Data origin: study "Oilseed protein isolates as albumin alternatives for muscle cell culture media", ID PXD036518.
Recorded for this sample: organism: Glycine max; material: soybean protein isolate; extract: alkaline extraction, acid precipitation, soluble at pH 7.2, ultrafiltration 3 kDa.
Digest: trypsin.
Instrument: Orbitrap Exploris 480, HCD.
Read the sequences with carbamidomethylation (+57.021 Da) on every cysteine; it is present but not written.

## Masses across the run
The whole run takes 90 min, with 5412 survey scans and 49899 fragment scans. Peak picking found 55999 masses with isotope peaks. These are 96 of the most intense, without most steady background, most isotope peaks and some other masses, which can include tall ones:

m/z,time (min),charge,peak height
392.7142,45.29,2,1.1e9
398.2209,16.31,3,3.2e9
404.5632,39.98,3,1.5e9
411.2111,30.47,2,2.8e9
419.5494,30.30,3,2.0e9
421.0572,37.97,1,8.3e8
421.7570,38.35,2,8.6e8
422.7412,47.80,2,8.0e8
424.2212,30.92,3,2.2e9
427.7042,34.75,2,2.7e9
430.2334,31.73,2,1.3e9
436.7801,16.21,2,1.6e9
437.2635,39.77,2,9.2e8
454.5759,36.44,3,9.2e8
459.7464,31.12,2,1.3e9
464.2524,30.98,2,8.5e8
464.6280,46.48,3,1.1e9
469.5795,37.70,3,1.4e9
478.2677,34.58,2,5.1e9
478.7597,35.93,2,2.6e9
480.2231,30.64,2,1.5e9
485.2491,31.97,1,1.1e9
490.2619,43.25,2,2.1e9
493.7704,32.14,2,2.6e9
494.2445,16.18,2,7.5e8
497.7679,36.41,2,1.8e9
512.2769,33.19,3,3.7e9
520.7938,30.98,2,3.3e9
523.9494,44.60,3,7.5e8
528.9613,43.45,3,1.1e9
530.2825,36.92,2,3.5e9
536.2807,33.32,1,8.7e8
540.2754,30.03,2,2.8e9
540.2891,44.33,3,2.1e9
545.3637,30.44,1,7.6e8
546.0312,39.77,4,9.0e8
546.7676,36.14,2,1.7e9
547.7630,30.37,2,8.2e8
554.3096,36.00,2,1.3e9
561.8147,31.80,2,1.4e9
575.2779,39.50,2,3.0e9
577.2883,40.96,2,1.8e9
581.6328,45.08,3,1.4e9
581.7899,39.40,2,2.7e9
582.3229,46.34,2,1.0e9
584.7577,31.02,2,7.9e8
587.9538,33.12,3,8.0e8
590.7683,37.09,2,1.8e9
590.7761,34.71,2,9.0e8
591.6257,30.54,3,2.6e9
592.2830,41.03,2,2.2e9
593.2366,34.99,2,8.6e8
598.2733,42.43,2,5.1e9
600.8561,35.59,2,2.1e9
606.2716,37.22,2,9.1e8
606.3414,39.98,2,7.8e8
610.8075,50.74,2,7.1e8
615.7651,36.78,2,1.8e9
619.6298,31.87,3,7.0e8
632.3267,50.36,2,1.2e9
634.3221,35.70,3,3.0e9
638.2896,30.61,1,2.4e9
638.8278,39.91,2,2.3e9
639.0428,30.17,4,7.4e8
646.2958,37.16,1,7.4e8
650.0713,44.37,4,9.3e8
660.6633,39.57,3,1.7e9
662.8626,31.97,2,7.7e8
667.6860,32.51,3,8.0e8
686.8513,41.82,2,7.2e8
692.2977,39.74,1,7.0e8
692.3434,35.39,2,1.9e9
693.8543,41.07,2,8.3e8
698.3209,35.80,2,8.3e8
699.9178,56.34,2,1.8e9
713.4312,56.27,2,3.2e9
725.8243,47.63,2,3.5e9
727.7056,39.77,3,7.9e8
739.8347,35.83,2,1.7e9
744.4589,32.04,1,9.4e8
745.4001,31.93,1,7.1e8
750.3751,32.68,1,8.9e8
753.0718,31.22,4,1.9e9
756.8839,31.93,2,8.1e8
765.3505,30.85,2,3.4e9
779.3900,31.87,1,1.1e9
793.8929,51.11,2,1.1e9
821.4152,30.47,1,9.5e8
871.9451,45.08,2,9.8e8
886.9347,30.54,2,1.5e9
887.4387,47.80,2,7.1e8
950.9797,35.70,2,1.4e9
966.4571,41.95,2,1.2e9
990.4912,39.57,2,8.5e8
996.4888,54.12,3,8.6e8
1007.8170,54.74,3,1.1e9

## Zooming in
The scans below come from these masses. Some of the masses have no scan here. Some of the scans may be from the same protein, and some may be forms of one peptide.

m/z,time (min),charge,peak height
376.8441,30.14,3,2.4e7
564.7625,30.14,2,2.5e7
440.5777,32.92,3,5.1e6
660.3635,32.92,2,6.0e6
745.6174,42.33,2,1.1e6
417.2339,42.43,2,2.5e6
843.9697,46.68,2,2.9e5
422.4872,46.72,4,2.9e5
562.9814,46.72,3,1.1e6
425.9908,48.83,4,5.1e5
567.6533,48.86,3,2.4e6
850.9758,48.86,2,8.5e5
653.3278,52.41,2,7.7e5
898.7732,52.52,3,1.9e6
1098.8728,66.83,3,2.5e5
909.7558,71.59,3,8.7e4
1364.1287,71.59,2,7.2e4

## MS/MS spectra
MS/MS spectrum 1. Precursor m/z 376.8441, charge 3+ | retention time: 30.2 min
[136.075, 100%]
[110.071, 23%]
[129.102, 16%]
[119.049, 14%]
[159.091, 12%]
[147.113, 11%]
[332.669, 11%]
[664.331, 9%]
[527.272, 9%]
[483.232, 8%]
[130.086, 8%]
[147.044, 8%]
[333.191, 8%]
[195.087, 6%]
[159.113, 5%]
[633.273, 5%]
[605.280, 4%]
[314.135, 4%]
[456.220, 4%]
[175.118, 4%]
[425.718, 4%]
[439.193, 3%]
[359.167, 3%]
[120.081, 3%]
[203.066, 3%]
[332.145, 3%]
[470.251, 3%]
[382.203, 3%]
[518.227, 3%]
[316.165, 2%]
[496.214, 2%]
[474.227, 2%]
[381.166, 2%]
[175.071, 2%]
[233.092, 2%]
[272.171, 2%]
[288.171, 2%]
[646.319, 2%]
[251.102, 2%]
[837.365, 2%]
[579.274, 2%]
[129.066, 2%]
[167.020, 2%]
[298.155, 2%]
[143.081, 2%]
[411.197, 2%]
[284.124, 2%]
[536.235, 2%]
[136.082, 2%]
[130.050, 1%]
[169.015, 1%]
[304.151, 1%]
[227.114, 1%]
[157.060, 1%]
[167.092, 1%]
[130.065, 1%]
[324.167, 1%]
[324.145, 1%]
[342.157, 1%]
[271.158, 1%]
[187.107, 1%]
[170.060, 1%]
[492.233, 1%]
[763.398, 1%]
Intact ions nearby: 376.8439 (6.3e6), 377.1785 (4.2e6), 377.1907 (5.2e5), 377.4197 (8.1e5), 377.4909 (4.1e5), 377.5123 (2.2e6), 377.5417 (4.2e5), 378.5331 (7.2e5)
Leading candidate: YDSVHGHWK
Est. probability: 0.99
Runners-up: none
Assigned peaks: 147.11 -> y1 | 333.19 -> y2 | 470.25 -> y3 | 527.27 -> y4 | 664.33 -> y5 | 332.67 -> y5²⁺ | 763.40 -> y6 | 382.20 -> y6²⁺ | 425.72 -> y7²⁺ | 483.23 -> y8²⁺ | 129.10 -> y1-H2O | 130.09 -> y1-NH3 | 316.17 -> y2-NH3 | 227.11 -> y3-NH3²⁺ | 474.23 -> y8-H2O²⁺ | 251.10 -> a2 | 159.11 -> int SV-CO | 167.09 -> int HG-CO | 175.07 -> int DS-CO | 187.11 -> int SV | 195.09 -> int HG | 203.07 -> int DS | 324.15 -> int HW | 324.17 -> int SVH | 332.15 -> int HGH | 381.17 -> int GHW | 439.19 -> int DSVH | 518.23 -> int HGHW | 110.07 -> imm H | 136.08 -> imm Y | 159.09 -> imm W

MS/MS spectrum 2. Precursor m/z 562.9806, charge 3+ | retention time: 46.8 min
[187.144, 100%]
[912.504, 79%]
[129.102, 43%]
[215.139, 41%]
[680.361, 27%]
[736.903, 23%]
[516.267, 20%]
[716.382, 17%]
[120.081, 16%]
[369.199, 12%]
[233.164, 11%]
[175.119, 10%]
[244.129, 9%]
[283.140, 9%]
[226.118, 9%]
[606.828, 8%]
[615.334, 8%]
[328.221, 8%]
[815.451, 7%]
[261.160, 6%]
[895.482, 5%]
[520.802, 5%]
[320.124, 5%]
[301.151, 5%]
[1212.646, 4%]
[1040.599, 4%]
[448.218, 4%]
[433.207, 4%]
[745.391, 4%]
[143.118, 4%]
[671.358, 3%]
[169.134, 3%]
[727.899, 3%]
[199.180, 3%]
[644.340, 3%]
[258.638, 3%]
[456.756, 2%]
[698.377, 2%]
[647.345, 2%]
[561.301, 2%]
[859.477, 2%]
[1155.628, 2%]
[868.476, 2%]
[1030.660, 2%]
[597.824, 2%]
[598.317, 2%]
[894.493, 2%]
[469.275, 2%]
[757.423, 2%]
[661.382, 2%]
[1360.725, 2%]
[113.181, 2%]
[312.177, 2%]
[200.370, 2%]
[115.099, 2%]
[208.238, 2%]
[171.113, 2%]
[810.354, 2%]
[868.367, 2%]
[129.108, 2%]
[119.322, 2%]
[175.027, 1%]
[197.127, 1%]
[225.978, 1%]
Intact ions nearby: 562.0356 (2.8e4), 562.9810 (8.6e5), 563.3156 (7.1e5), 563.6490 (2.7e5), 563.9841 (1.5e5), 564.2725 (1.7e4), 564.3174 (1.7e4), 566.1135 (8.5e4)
Leading candidate: TLLFGDKPVTVFGHR
Est. probability: 0.99
Runners-up: none
Assigned peaks: 175.12 -> y1 | 312.18 -> y2 | 369.20 -> y3 | 516.27 -> y4 | 258.64 -> y4²⁺ | 615.33 -> y5 | 716.38 -> y6 | 815.45 -> y7 | 912.50 -> y8 | 456.76 -> y8²⁺ | 1040.60 -> y9 | 520.80 -> y9²⁺ | 1155.63 -> y10 | 1212.65 -> y11 | 606.83 -> y11²⁺ | 680.36 -> y12²⁺ | 736.90 -> y13²⁺ | 215.14 -> b2 | 328.22 -> b3 | 647.35 -> b6 | 698.38 -> y6-H2O | 894.49 -> y8-H2O | 895.48 -> y8-NH3 | 597.82 -> y11-H2O²⁺ | 671.36 -> y12-H2O²⁺ | 727.90 -> y13-H2O²⁺ | 197.13 -> b2-H2O | 757.42 -> b7-H2O | 187.14 -> a2 | 233.16 -> int LF-CO | 244.13 -> int DK | 261.16 -> int LF | 301.15 -> int GDK | 320.12 -> int FGD | 433.21 -> int LFGD | 448.22 -> int FGDK | 120.08 -> imm F

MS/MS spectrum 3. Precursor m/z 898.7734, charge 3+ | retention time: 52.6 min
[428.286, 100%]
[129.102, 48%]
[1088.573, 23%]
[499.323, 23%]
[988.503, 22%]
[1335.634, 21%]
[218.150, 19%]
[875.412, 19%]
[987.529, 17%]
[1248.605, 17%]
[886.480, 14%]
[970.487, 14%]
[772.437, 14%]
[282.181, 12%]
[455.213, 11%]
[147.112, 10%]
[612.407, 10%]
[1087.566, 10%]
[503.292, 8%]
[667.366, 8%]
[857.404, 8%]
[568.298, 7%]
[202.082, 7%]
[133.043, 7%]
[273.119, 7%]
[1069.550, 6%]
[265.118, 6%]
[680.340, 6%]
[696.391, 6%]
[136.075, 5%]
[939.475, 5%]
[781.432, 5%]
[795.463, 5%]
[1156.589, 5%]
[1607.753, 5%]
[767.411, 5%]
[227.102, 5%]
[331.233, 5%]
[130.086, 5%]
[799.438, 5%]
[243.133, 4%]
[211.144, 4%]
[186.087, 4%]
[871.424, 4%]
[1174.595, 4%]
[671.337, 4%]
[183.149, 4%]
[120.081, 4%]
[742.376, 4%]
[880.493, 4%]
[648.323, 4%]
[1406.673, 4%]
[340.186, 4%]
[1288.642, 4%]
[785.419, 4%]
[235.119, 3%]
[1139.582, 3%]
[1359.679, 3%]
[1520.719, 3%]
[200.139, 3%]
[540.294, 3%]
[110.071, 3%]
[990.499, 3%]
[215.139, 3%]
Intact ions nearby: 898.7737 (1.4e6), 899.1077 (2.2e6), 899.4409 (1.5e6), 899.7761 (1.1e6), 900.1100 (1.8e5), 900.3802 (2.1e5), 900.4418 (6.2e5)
Leading candidate: EYKPELDIVSNASCTTNCLAPLAK
Est. probability: 0.99
Runners-up: none
Assigned peaks: 147.11 -> y1 | 218.15 -> y2 | 331.23 -> y3 | 428.29 -> y4 | 499.32 -> y5 | 612.41 -> y6 | 772.44 -> y7 | 886.48 -> y8 | 987.53 -> y9 | 1088.57 -> y10 | 1248.61 -> y11 | 1335.63 -> y12 | 1406.67 -> y13 | 1520.72 -> y14 | 1607.75 -> y15 | 875.41 -> b7 | 988.50 -> b8 | 1087.57 -> b9 | 1174.60 -> b10 | 1288.64 -> b11 | 1359.68 -> b12 | 680.34 -> b12²⁺ | 129.10 -> y1-H2O | 130.09 -> y1-NH3 | 200.14 -> y2-H2O | 742.38 -> b6-H2O | 857.40 -> b7-H2O | 970.49 -> b8-H2O | 1069.55 -> b9-H2O | 1156.59 -> b10-H2O | 671.34 -> b12-H2O²⁺ | 265.12 -> a2 | 183.15 -> int PL-CO | 186.09 -> int NA | 202.08 -> int SN | 211.14 -> int PL | 215.14 -> int EL-CO | 227.10 -> int PE | 243.13 -> int EL | 273.12 -> int SNA | 282.18 -> int LAP | 340.19 -> int PEL | 455.21 -> int PELD | 568.30 -> int PELDI | 667.37 -> int PELDIV | 133.04 -> imm C(cam) | 136.08 -> imm Y

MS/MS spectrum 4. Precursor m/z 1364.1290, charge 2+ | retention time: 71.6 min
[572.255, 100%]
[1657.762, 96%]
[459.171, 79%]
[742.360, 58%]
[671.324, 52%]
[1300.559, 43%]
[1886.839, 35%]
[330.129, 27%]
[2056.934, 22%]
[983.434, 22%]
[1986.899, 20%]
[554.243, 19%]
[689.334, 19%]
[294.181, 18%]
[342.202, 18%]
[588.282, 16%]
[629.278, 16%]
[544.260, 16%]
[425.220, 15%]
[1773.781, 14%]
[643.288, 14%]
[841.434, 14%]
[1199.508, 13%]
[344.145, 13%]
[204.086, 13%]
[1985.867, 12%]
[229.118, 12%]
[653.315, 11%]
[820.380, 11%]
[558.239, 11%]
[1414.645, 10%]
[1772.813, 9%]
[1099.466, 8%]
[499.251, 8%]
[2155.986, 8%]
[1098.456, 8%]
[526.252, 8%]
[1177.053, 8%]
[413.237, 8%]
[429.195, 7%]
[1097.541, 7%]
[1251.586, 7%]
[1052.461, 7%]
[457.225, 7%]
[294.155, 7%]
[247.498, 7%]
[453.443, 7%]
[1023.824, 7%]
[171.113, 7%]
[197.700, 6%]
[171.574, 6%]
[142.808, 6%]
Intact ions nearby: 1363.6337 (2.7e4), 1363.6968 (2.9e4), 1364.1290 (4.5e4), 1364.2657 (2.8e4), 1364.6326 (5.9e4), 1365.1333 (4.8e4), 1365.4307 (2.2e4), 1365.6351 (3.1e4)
Leading candidate: DDVELVAVNDPFITTDYMTYMFK
Est. probability: 0.99
Runners-up: none
Assigned peaks: 294.18 -> y2 | 425.22 -> y3 | 588.28 -> y4 | 689.33 -> y5 | 820.38 -> y6 | 983.43 -> y7 | 1098.46 -> y8 | 1199.51 -> y9 | 1300.56 -> y10 | 1657.76 -> y13 | 1886.84 -> y15 | 2056.93 -> y17 | 2155.99 -> y18 | 330.13 -> b3 | 459.17 -> b4 | 572.26 -> b5 | 671.32 -> b6 | 742.36 -> b7 | 841.43 -> b8 | 554.24 -> b5-H2O | 653.32 -> b6-H2O | 544.26 -> a5 | 171.11 -> int VA | 229.12 -> int VE | 342.20 -> int VEL | 344.15 -> int DVE | 413.24 -> int ELVA | 457.23 -> int DVEL | 1099.47 -> y8 isotope

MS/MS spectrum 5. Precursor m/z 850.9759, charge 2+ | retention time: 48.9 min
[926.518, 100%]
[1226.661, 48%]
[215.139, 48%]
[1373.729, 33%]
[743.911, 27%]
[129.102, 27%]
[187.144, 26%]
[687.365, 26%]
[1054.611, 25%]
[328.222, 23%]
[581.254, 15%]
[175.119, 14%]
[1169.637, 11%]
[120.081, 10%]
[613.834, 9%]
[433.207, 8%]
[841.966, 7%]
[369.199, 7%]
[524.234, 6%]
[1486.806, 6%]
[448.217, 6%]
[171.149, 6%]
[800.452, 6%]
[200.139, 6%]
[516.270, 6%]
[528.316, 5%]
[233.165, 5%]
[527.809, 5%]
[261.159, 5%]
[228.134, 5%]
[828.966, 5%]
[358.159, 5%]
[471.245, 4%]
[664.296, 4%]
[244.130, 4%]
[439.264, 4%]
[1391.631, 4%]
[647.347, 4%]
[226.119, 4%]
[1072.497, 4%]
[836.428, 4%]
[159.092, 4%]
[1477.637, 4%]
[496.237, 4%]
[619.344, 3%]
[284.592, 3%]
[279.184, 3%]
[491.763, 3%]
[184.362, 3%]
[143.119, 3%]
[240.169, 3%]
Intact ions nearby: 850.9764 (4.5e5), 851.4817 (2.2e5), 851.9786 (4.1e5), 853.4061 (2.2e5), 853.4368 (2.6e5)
Leading candidate: TLLFGDKPVTIFGHR
Est. probability: 0.99
Runners-up: none
Assigned peaks: 175.12 -> y1 | 369.20 -> y3 | 516.27 -> y4 | 926.52 -> y8 | 1054.61 -> y9 | 527.81 -> y9²⁺ | 1169.64 -> y10 | 1226.66 -> y11 | 613.83 -> y11²⁺ | 1373.73 -> y12 | 687.37 -> y12²⁺ | 1486.81 -> y13 | 743.91 -> y13²⁺ | 800.45 -> y14²⁺ | 215.14 -> b2 | 328.22 -> b3 | 187.14 -> a2 | 841.97 -> precursor-H2O²⁺ | 233.17 -> int LF-CO | 244.13 -> int DK | 261.16 -> int LF | 433.21 -> int LFGD | 448.22 -> int FGDK | 120.08 -> imm F

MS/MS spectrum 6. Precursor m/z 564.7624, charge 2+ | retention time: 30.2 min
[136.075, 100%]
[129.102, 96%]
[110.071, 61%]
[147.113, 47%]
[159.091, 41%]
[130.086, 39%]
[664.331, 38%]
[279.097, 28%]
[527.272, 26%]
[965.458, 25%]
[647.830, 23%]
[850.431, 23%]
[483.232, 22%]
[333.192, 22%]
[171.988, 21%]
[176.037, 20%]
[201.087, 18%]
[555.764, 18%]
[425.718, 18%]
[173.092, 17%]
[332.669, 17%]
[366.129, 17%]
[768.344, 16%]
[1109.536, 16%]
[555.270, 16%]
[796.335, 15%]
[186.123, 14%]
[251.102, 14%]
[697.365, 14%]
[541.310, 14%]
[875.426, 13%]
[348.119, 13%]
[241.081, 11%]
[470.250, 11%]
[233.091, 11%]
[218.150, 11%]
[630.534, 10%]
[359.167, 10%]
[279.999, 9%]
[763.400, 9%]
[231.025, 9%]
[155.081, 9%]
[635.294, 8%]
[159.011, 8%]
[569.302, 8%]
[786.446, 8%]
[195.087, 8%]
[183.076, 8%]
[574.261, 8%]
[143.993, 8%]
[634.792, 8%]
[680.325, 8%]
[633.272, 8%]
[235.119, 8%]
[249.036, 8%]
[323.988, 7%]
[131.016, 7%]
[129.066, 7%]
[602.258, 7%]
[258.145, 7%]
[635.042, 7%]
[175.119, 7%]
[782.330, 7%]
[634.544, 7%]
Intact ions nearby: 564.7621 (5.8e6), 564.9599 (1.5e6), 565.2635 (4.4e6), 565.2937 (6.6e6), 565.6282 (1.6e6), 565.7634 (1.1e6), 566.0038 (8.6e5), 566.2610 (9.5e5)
Same neutral mass as scan 1, at another charge and at about the same time. Shared peaks include that scan's y2, y3, y4, y5, y5²⁺, y6, y7²⁺ and y8²⁺.
Leading candidate: YDSVHGHWK
Est. probability: 0.99
Runners-up: none
Assigned peaks: 147.11 -> y1 | 333.19 -> y2 | 470.25 -> y3 | 527.27 -> y4 | 664.33 -> y5 | 332.67 -> y5²⁺ | 763.40 -> y6 | 850.43 -> y7 | 425.72 -> y7²⁺ | 965.46 -> y8 | 483.23 -> y8²⁺ | 279.10 -> b2 | 366.13 -> b3 | 602.26 -> b5 | 796.34 -> b7 | 129.10 -> y1-H2O | 130.09 -> y1-NH3 | 348.12 -> b3-H2O | 251.10 -> a2 | 574.26 -> a5 | 768.34 -> a7 | 555.76 -> precursor-H2O²⁺ | 195.09 -> int HG | 110.07 -> imm H | 136.08 -> imm Y | 159.09 -> imm W

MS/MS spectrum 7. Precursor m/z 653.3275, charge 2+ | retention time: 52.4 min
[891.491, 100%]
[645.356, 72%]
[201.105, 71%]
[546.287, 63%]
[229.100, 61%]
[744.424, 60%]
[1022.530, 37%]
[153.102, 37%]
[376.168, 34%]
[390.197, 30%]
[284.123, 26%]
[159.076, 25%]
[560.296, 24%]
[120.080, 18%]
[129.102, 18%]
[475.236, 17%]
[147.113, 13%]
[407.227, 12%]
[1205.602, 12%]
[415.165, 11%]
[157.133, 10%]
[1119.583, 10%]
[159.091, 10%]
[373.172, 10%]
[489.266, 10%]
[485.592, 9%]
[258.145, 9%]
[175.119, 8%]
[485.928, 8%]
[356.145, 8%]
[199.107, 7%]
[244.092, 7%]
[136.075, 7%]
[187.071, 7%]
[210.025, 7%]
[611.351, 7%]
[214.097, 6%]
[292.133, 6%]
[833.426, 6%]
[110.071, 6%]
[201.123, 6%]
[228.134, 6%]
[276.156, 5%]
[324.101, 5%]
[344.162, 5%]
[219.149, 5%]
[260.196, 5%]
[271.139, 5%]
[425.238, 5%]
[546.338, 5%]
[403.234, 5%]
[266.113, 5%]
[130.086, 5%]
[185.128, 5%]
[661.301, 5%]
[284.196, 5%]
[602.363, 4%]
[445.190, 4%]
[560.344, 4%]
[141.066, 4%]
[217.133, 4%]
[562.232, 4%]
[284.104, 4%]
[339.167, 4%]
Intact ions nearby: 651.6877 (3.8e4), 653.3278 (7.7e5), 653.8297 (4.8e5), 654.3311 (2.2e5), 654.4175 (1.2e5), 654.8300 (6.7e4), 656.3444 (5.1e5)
Leading candidate: DAPMFVVGVNEK
Est. probability: 0.99
Runners-up: none
Assigned peaks: 147.11 -> y1 | 276.16 -> y2 | 390.20 -> y3 | 489.27 -> y4 | 546.29 -> y5 | 645.36 -> y6 | 744.42 -> y7 | 891.49 -> y8 | 1022.53 -> y9 | 1119.58 -> y10 | 560.30 -> y10²⁺ | 187.07 -> b2 | 284.12 -> b3 | 415.17 -> b4 | 562.23 -> b5 | 661.30 -> b6 | 129.10 -> y1-H2O | 130.09 -> y1-NH3 | 258.15 -> y2-H2O | 373.17 -> y3-NH3 | 266.11 -> b3-H2O | 159.08 -> a2 | 201.11 -> int PM-CO | 229.10 -> int PM | 244.09 -> int NE | 271.14 -> int GVN | 376.17 -> int PMF | 403.23 -> int FVVG | 475.24 -> int PMFV | 120.08 -> imm F

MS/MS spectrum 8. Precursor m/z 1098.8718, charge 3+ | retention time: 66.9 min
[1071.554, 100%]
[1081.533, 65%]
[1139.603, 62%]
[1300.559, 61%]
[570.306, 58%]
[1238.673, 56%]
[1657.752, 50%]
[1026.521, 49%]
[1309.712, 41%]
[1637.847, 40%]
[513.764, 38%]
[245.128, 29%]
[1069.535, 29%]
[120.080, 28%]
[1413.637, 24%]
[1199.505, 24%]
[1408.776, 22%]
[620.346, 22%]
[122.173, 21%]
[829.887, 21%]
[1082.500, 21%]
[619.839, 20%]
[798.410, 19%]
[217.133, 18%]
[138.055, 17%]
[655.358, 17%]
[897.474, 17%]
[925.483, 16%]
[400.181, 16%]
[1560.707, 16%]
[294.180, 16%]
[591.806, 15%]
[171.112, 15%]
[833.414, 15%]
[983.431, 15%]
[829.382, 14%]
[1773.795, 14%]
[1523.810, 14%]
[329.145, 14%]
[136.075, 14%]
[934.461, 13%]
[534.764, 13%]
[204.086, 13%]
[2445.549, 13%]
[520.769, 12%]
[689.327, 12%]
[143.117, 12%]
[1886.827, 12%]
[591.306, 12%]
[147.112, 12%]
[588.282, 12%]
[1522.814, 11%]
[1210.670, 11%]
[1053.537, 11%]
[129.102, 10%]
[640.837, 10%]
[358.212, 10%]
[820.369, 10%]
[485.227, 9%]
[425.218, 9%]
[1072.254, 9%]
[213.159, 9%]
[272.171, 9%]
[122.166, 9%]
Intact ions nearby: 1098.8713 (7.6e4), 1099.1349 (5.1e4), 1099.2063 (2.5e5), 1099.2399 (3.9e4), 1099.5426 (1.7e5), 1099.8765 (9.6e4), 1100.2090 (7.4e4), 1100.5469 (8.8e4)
Relative to scan 4, the neutral mass is about 567.35 Da heavier. The peaks in common include that scan's y4, y5, y6, y7, y9, y10, y13 and y15. Moved by the same mass: scan 4's b3 to 897.47 (b8 here), b4 to 1026.52 (b9 here), b5 to 1139.60 (b10 here), b6 to 1238.67 (b11 here), b7 to 1309.71 (b12 here).
Leading candidate: VALQRDDVELVAVNDPFITTDYMTYMFK
Est. probability: 0.99
Runners-up: none
Assigned peaks: 147.11 -> y1 | 294.18 -> y2 | 425.22 -> y3 | 588.28 -> y4 | 689.33 -> y5 | 820.37 -> y6 | 983.43 -> y7 | 1199.51 -> y9 | 1300.56 -> y10 | 1413.64 -> y11 | 1560.71 -> y12 | 1657.75 -> y13 | 829.38 -> y13²⁺ | 1886.83 -> y15 | 171.11 -> b2 | 798.41 -> b7 | 897.47 -> b8 | 1026.52 -> b9 | 513.76 -> b9²⁺ | 1139.60 -> b10 | 570.31 -> b10²⁺ | 1238.67 -> b11 | 619.84 -> b11²⁺ | 1309.71 -> b12 | 655.36 -> b12²⁺ | 1408.78 -> b13 | 1522.81 -> b14 | 1637.85 -> b15 | 129.10 -> y1-H2O | 143.12 -> a2 | 1210.67 -> a11 | 213.16 -> int LV | 217.13 -> int PF-CO | 245.13 -> int PF | 329.15 -> int VND | 358.21 -> int PFI | 400.18 -> int AVND | 120.08 -> imm F | 136.08 -> imm Y | 620.35 -> b11²⁺ isotope | 829.89 -> y13²⁺ isotope | 1523.81 -> b14 isotope

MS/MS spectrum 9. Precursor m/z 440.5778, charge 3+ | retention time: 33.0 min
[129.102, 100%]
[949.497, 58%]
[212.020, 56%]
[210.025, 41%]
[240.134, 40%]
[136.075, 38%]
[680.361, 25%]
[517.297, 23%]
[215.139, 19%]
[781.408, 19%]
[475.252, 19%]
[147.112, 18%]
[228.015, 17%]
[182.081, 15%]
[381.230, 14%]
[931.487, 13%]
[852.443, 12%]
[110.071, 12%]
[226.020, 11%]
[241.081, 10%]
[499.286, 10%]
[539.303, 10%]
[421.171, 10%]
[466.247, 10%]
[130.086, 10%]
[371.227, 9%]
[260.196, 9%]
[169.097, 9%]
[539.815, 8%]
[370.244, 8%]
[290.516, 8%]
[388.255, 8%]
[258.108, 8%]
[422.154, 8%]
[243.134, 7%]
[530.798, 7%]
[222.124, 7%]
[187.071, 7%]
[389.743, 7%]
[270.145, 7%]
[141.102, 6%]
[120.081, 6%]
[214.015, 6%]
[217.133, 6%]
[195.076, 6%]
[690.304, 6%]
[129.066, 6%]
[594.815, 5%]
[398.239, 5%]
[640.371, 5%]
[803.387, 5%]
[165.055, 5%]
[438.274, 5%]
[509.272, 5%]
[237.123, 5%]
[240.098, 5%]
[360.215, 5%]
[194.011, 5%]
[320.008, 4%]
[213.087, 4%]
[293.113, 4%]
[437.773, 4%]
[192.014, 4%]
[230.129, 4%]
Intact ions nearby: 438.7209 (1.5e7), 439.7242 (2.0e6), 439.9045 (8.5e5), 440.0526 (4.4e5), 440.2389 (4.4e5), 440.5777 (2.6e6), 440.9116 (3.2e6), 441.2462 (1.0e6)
Leading candidate: LEKPATYEQIK
Est. probability: 0.99
Runners-up: none
Assigned peaks: 147.11 -> y1 | 260.20 -> y2 | 388.26 -> y3 | 517.30 -> y4 | 680.36 -> y5 | 781.41 -> y6 | 852.44 -> y7 | 949.50 -> y8 | 475.25 -> y8²⁺ | 539.30 -> y9²⁺ | 243.13 -> b2 | 371.23 -> b3 | 640.37 -> b6 | 129.10 -> y1-H2O | 130.09 -> y1-NH3 | 370.24 -> y3-H2O | 499.29 -> y4-H2O | 931.49 -> y8-H2O | 466.25 -> y8-H2O²⁺ | 594.82 -> y10-H2O²⁺ | 215.14 -> a2 | 270.15 -> int PAT | 398.24 -> int KPAT | 421.17 -> int YEQ | 690.30 -> int PATYEQ | 136.08 -> imm Y

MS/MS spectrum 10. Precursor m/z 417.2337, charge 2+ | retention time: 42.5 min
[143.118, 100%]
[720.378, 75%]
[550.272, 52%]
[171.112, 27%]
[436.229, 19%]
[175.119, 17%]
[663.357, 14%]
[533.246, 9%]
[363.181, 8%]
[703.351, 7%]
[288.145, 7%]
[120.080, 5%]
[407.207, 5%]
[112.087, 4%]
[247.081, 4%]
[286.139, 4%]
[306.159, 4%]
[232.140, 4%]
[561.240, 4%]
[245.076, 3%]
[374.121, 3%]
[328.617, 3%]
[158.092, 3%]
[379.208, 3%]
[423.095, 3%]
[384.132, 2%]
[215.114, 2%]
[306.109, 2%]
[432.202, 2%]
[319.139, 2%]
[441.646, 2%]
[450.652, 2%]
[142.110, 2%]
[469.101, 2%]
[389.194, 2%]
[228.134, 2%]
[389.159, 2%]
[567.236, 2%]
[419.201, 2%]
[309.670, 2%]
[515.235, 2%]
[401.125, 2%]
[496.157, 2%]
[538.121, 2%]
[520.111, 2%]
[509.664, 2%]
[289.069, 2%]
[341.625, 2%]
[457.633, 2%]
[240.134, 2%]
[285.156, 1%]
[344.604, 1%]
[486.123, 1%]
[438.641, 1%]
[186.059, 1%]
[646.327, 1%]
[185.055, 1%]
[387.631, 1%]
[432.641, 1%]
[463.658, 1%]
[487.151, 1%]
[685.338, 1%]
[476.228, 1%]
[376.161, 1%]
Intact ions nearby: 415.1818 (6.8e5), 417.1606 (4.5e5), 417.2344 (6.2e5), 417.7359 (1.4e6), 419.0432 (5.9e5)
Leading candidate: IGINGFGR
Est. probability: 0.99
Runners-up: none
Assigned peaks: 175.12 -> y1 | 232.14 -> y2 | 379.21 -> y3 | 436.23 -> y4 | 550.27 -> y5 | 663.36 -> y6 | 720.38 -> y7 | 171.11 -> b2 | 158.09 -> y1-NH3 | 215.11 -> y2-NH3 | 419.20 -> y4-NH3 | 533.25 -> y5-NH3 | 646.33 -> y6-NH3 | 703.35 -> y7-NH3 | 143.12 -> a2 | 228.13 -> int IN | 285.16 -> int GIN | 319.14 -> int NGF | 376.16 -> int NGFG | 112.09 -> imm R-NH3 | 120.08 -> imm F

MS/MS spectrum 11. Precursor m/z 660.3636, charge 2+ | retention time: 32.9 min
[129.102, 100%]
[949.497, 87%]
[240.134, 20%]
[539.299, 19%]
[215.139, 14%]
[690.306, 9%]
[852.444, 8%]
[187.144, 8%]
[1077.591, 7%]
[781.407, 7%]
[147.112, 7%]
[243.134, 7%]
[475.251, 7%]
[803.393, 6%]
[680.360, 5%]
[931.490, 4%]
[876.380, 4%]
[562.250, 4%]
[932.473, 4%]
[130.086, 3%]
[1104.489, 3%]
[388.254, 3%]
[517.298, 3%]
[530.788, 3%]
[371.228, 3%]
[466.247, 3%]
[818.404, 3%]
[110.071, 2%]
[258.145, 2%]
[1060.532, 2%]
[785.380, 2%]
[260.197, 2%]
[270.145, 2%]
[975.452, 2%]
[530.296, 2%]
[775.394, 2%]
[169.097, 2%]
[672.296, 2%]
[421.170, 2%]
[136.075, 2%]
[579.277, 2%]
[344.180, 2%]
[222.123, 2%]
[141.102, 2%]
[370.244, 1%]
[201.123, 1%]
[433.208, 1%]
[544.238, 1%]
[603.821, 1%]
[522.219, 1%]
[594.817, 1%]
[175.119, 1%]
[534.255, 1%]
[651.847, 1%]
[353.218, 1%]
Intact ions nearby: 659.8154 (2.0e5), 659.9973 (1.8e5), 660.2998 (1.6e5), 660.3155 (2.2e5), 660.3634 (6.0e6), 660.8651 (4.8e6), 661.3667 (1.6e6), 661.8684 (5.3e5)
The same neutral mass as scan 9, at another charge and at about the same time. Recurring here: that scan's y3, y4, y5, y6, y7, y8, y8²⁺ and y9²⁺.
Leading candidate: LEKPATYEQIK
Est. probability: 0.99
Runners-up: none
Assigned peaks: 147.11 -> y1 | 260.20 -> y2 | 388.25 -> y3 | 517.30 -> y4 | 680.36 -> y5 | 781.41 -> y6 | 852.44 -> y7 | 949.50 -> y8 | 475.25 -> y8²⁺ | 1077.59 -> y9 | 539.30 -> y9²⁺ | 603.82 -> y10²⁺ | 243.13 -> b2 | 371.23 -> b3 | 932.47 -> b8 | 1060.53 -> b9 | 129.10 -> y1-H2O | 130.09 -> y1-NH3 | 370.24 -> y3-H2O | 931.49 -> y8-H2O | 466.25 -> y8-H2O²⁺ | 530.30 -> y9-H2O²⁺ | 530.79 -> y9-NH3²⁺ | 594.82 -> y10-H2O²⁺ | 353.22 -> b3-H2O | 215.14 -> a2 | 651.85 -> precursor-NH3²⁺ | 141.10 -> int PA-CO | 169.10 -> int PA | 240.13 -> int EK-H2O | 258.15 -> int EK | 270.15 -> int PAT | 421.17 -> int YEQ | 433.21 -> int PATY | 522.22 -> int TYEQ | 534.26 -> int YEQI | 562.25 -> int PATYE | 690.31 -> int PATYEQ | 136.08 -> imm Y

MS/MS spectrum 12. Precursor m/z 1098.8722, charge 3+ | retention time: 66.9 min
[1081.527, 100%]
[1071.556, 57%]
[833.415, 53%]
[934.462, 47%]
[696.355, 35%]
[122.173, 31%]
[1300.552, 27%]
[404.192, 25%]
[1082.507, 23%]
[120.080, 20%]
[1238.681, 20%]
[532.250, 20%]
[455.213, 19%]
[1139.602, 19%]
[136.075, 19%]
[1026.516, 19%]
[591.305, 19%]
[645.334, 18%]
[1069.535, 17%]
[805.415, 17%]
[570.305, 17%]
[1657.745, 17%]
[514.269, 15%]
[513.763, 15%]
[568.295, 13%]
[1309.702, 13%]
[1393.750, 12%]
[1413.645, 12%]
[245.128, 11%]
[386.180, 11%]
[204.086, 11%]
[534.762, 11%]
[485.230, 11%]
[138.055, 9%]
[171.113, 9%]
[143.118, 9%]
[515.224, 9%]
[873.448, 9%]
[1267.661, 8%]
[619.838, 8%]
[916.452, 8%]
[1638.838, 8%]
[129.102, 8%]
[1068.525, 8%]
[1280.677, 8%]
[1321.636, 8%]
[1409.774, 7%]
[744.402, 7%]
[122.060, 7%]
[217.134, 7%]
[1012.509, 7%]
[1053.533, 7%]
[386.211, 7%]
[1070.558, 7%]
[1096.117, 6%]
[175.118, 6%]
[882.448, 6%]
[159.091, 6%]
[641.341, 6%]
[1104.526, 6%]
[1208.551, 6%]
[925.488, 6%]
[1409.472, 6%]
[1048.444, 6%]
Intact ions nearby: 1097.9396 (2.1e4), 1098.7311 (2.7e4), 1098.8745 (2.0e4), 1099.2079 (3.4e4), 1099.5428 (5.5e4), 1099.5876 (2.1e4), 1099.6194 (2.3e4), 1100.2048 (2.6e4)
Same precursor as scan 8 and at about the same time. Recurring here: scan 8's b10, b10²⁺, b11, b11²⁺, b12, y10, y11 and y13.
Leading candidate: VALQRDDVELVAVNDPFITTDYMTYMFK
Est. probability: 0.90
Runners-up: none
Assigned peaks: 1300.55 -> y10 | 1413.65 -> y11 | 1657.75 -> y13 | 171.11 -> b2 | 1026.52 -> b9 | 513.76 -> b9²⁺ | 1139.60 -> b10 | 570.31 -> b10²⁺ | 1238.68 -> b11 | 619.84 -> b11²⁺ | 1309.70 -> b12 | 129.10 -> y1-H2O | 143.12 -> a2 | 120.08 -> imm F | 136.08 -> imm Y | 514.27 -> b9²⁺ isotope

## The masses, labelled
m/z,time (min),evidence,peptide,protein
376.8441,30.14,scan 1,YDSVHGHWK,Glyceraldehyde-3-phosphate dehydrogenase (I1JXG9)
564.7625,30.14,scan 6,YDSVHGHWK,Glyceraldehyde-3-phosphate dehydrogenase (I1JXG9)
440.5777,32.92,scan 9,LEKPATYEQIK,a variant or close relative of Glyceraldehyde-3-phosphate dehydrogenase (I1JXG9)
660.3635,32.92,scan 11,LEKPATYEQIK,a variant or close relative of Glyceraldehyde-3-phosphate dehydrogenase (I1JXG9)
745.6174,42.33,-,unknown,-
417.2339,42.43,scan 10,IGINGFGR,Glyceraldehyde-3-phosphate dehydrogenase (I1JXG9)
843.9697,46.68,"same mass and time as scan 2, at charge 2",TLLFGDKPVTVFGHR,Glyceraldehyde-3-phosphate dehydrogenase (I1JXG9)
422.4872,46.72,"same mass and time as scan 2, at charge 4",TLLFGDKPVTVFGHR,Glyceraldehyde-3-phosphate dehydrogenase (I1JXG9)
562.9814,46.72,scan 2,TLLFGDKPVTVFGHR,Glyceraldehyde-3-phosphate dehydrogenase (I1JXG9)
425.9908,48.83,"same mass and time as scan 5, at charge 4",TLLFGDKPVTIFGHR,a variant or close relative of Glyceraldehyde-3-phosphate dehydrogenase (I1JXG9)
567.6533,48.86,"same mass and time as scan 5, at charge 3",TLLFGDKPVTIFGHR,a variant or close relative of Glyceraldehyde-3-phosphate dehydrogenase (I1JXG9)
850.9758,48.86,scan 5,TLLFGDKPVTIFGHR,a variant or close relative of Glyceraldehyde-3-phosphate dehydrogenase (I1JXG9)
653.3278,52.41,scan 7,DAPMFVVGVNEK,a variant or close relative of Glyceraldehyde-3-phosphate dehydrogenase (I1JXG9)
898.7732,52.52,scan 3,EYKPELDIVSNASCTTNCLAPLAK,a variant or close relative of Glyceraldehyde-3-phosphate dehydrogenase (I1JXG9)
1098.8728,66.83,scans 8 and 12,VALQRDDVELVAVNDPFITTDYMTYMFK,Glyceraldehyde-3-phosphate dehydrogenase (I1JXG9)
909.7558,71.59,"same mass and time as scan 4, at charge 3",DDVELVAVNDPFITTDYMTYMFK,Glyceraldehyde-3-phosphate dehydrogenase (I1JXG9)
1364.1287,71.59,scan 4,DDVELVAVNDPFITTDYMTYMFK,Glyceraldehyde-3-phosphate dehydrogenase (I1JXG9)

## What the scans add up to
- Scans 1, 2, 3, 4, 5, 6, 7, 8, 9, 10, 11 and 12: 9 peptides of Glyceraldehyde-3-phosphate dehydrogenase (LOC100781161, I1JXG9) or of its close relatives.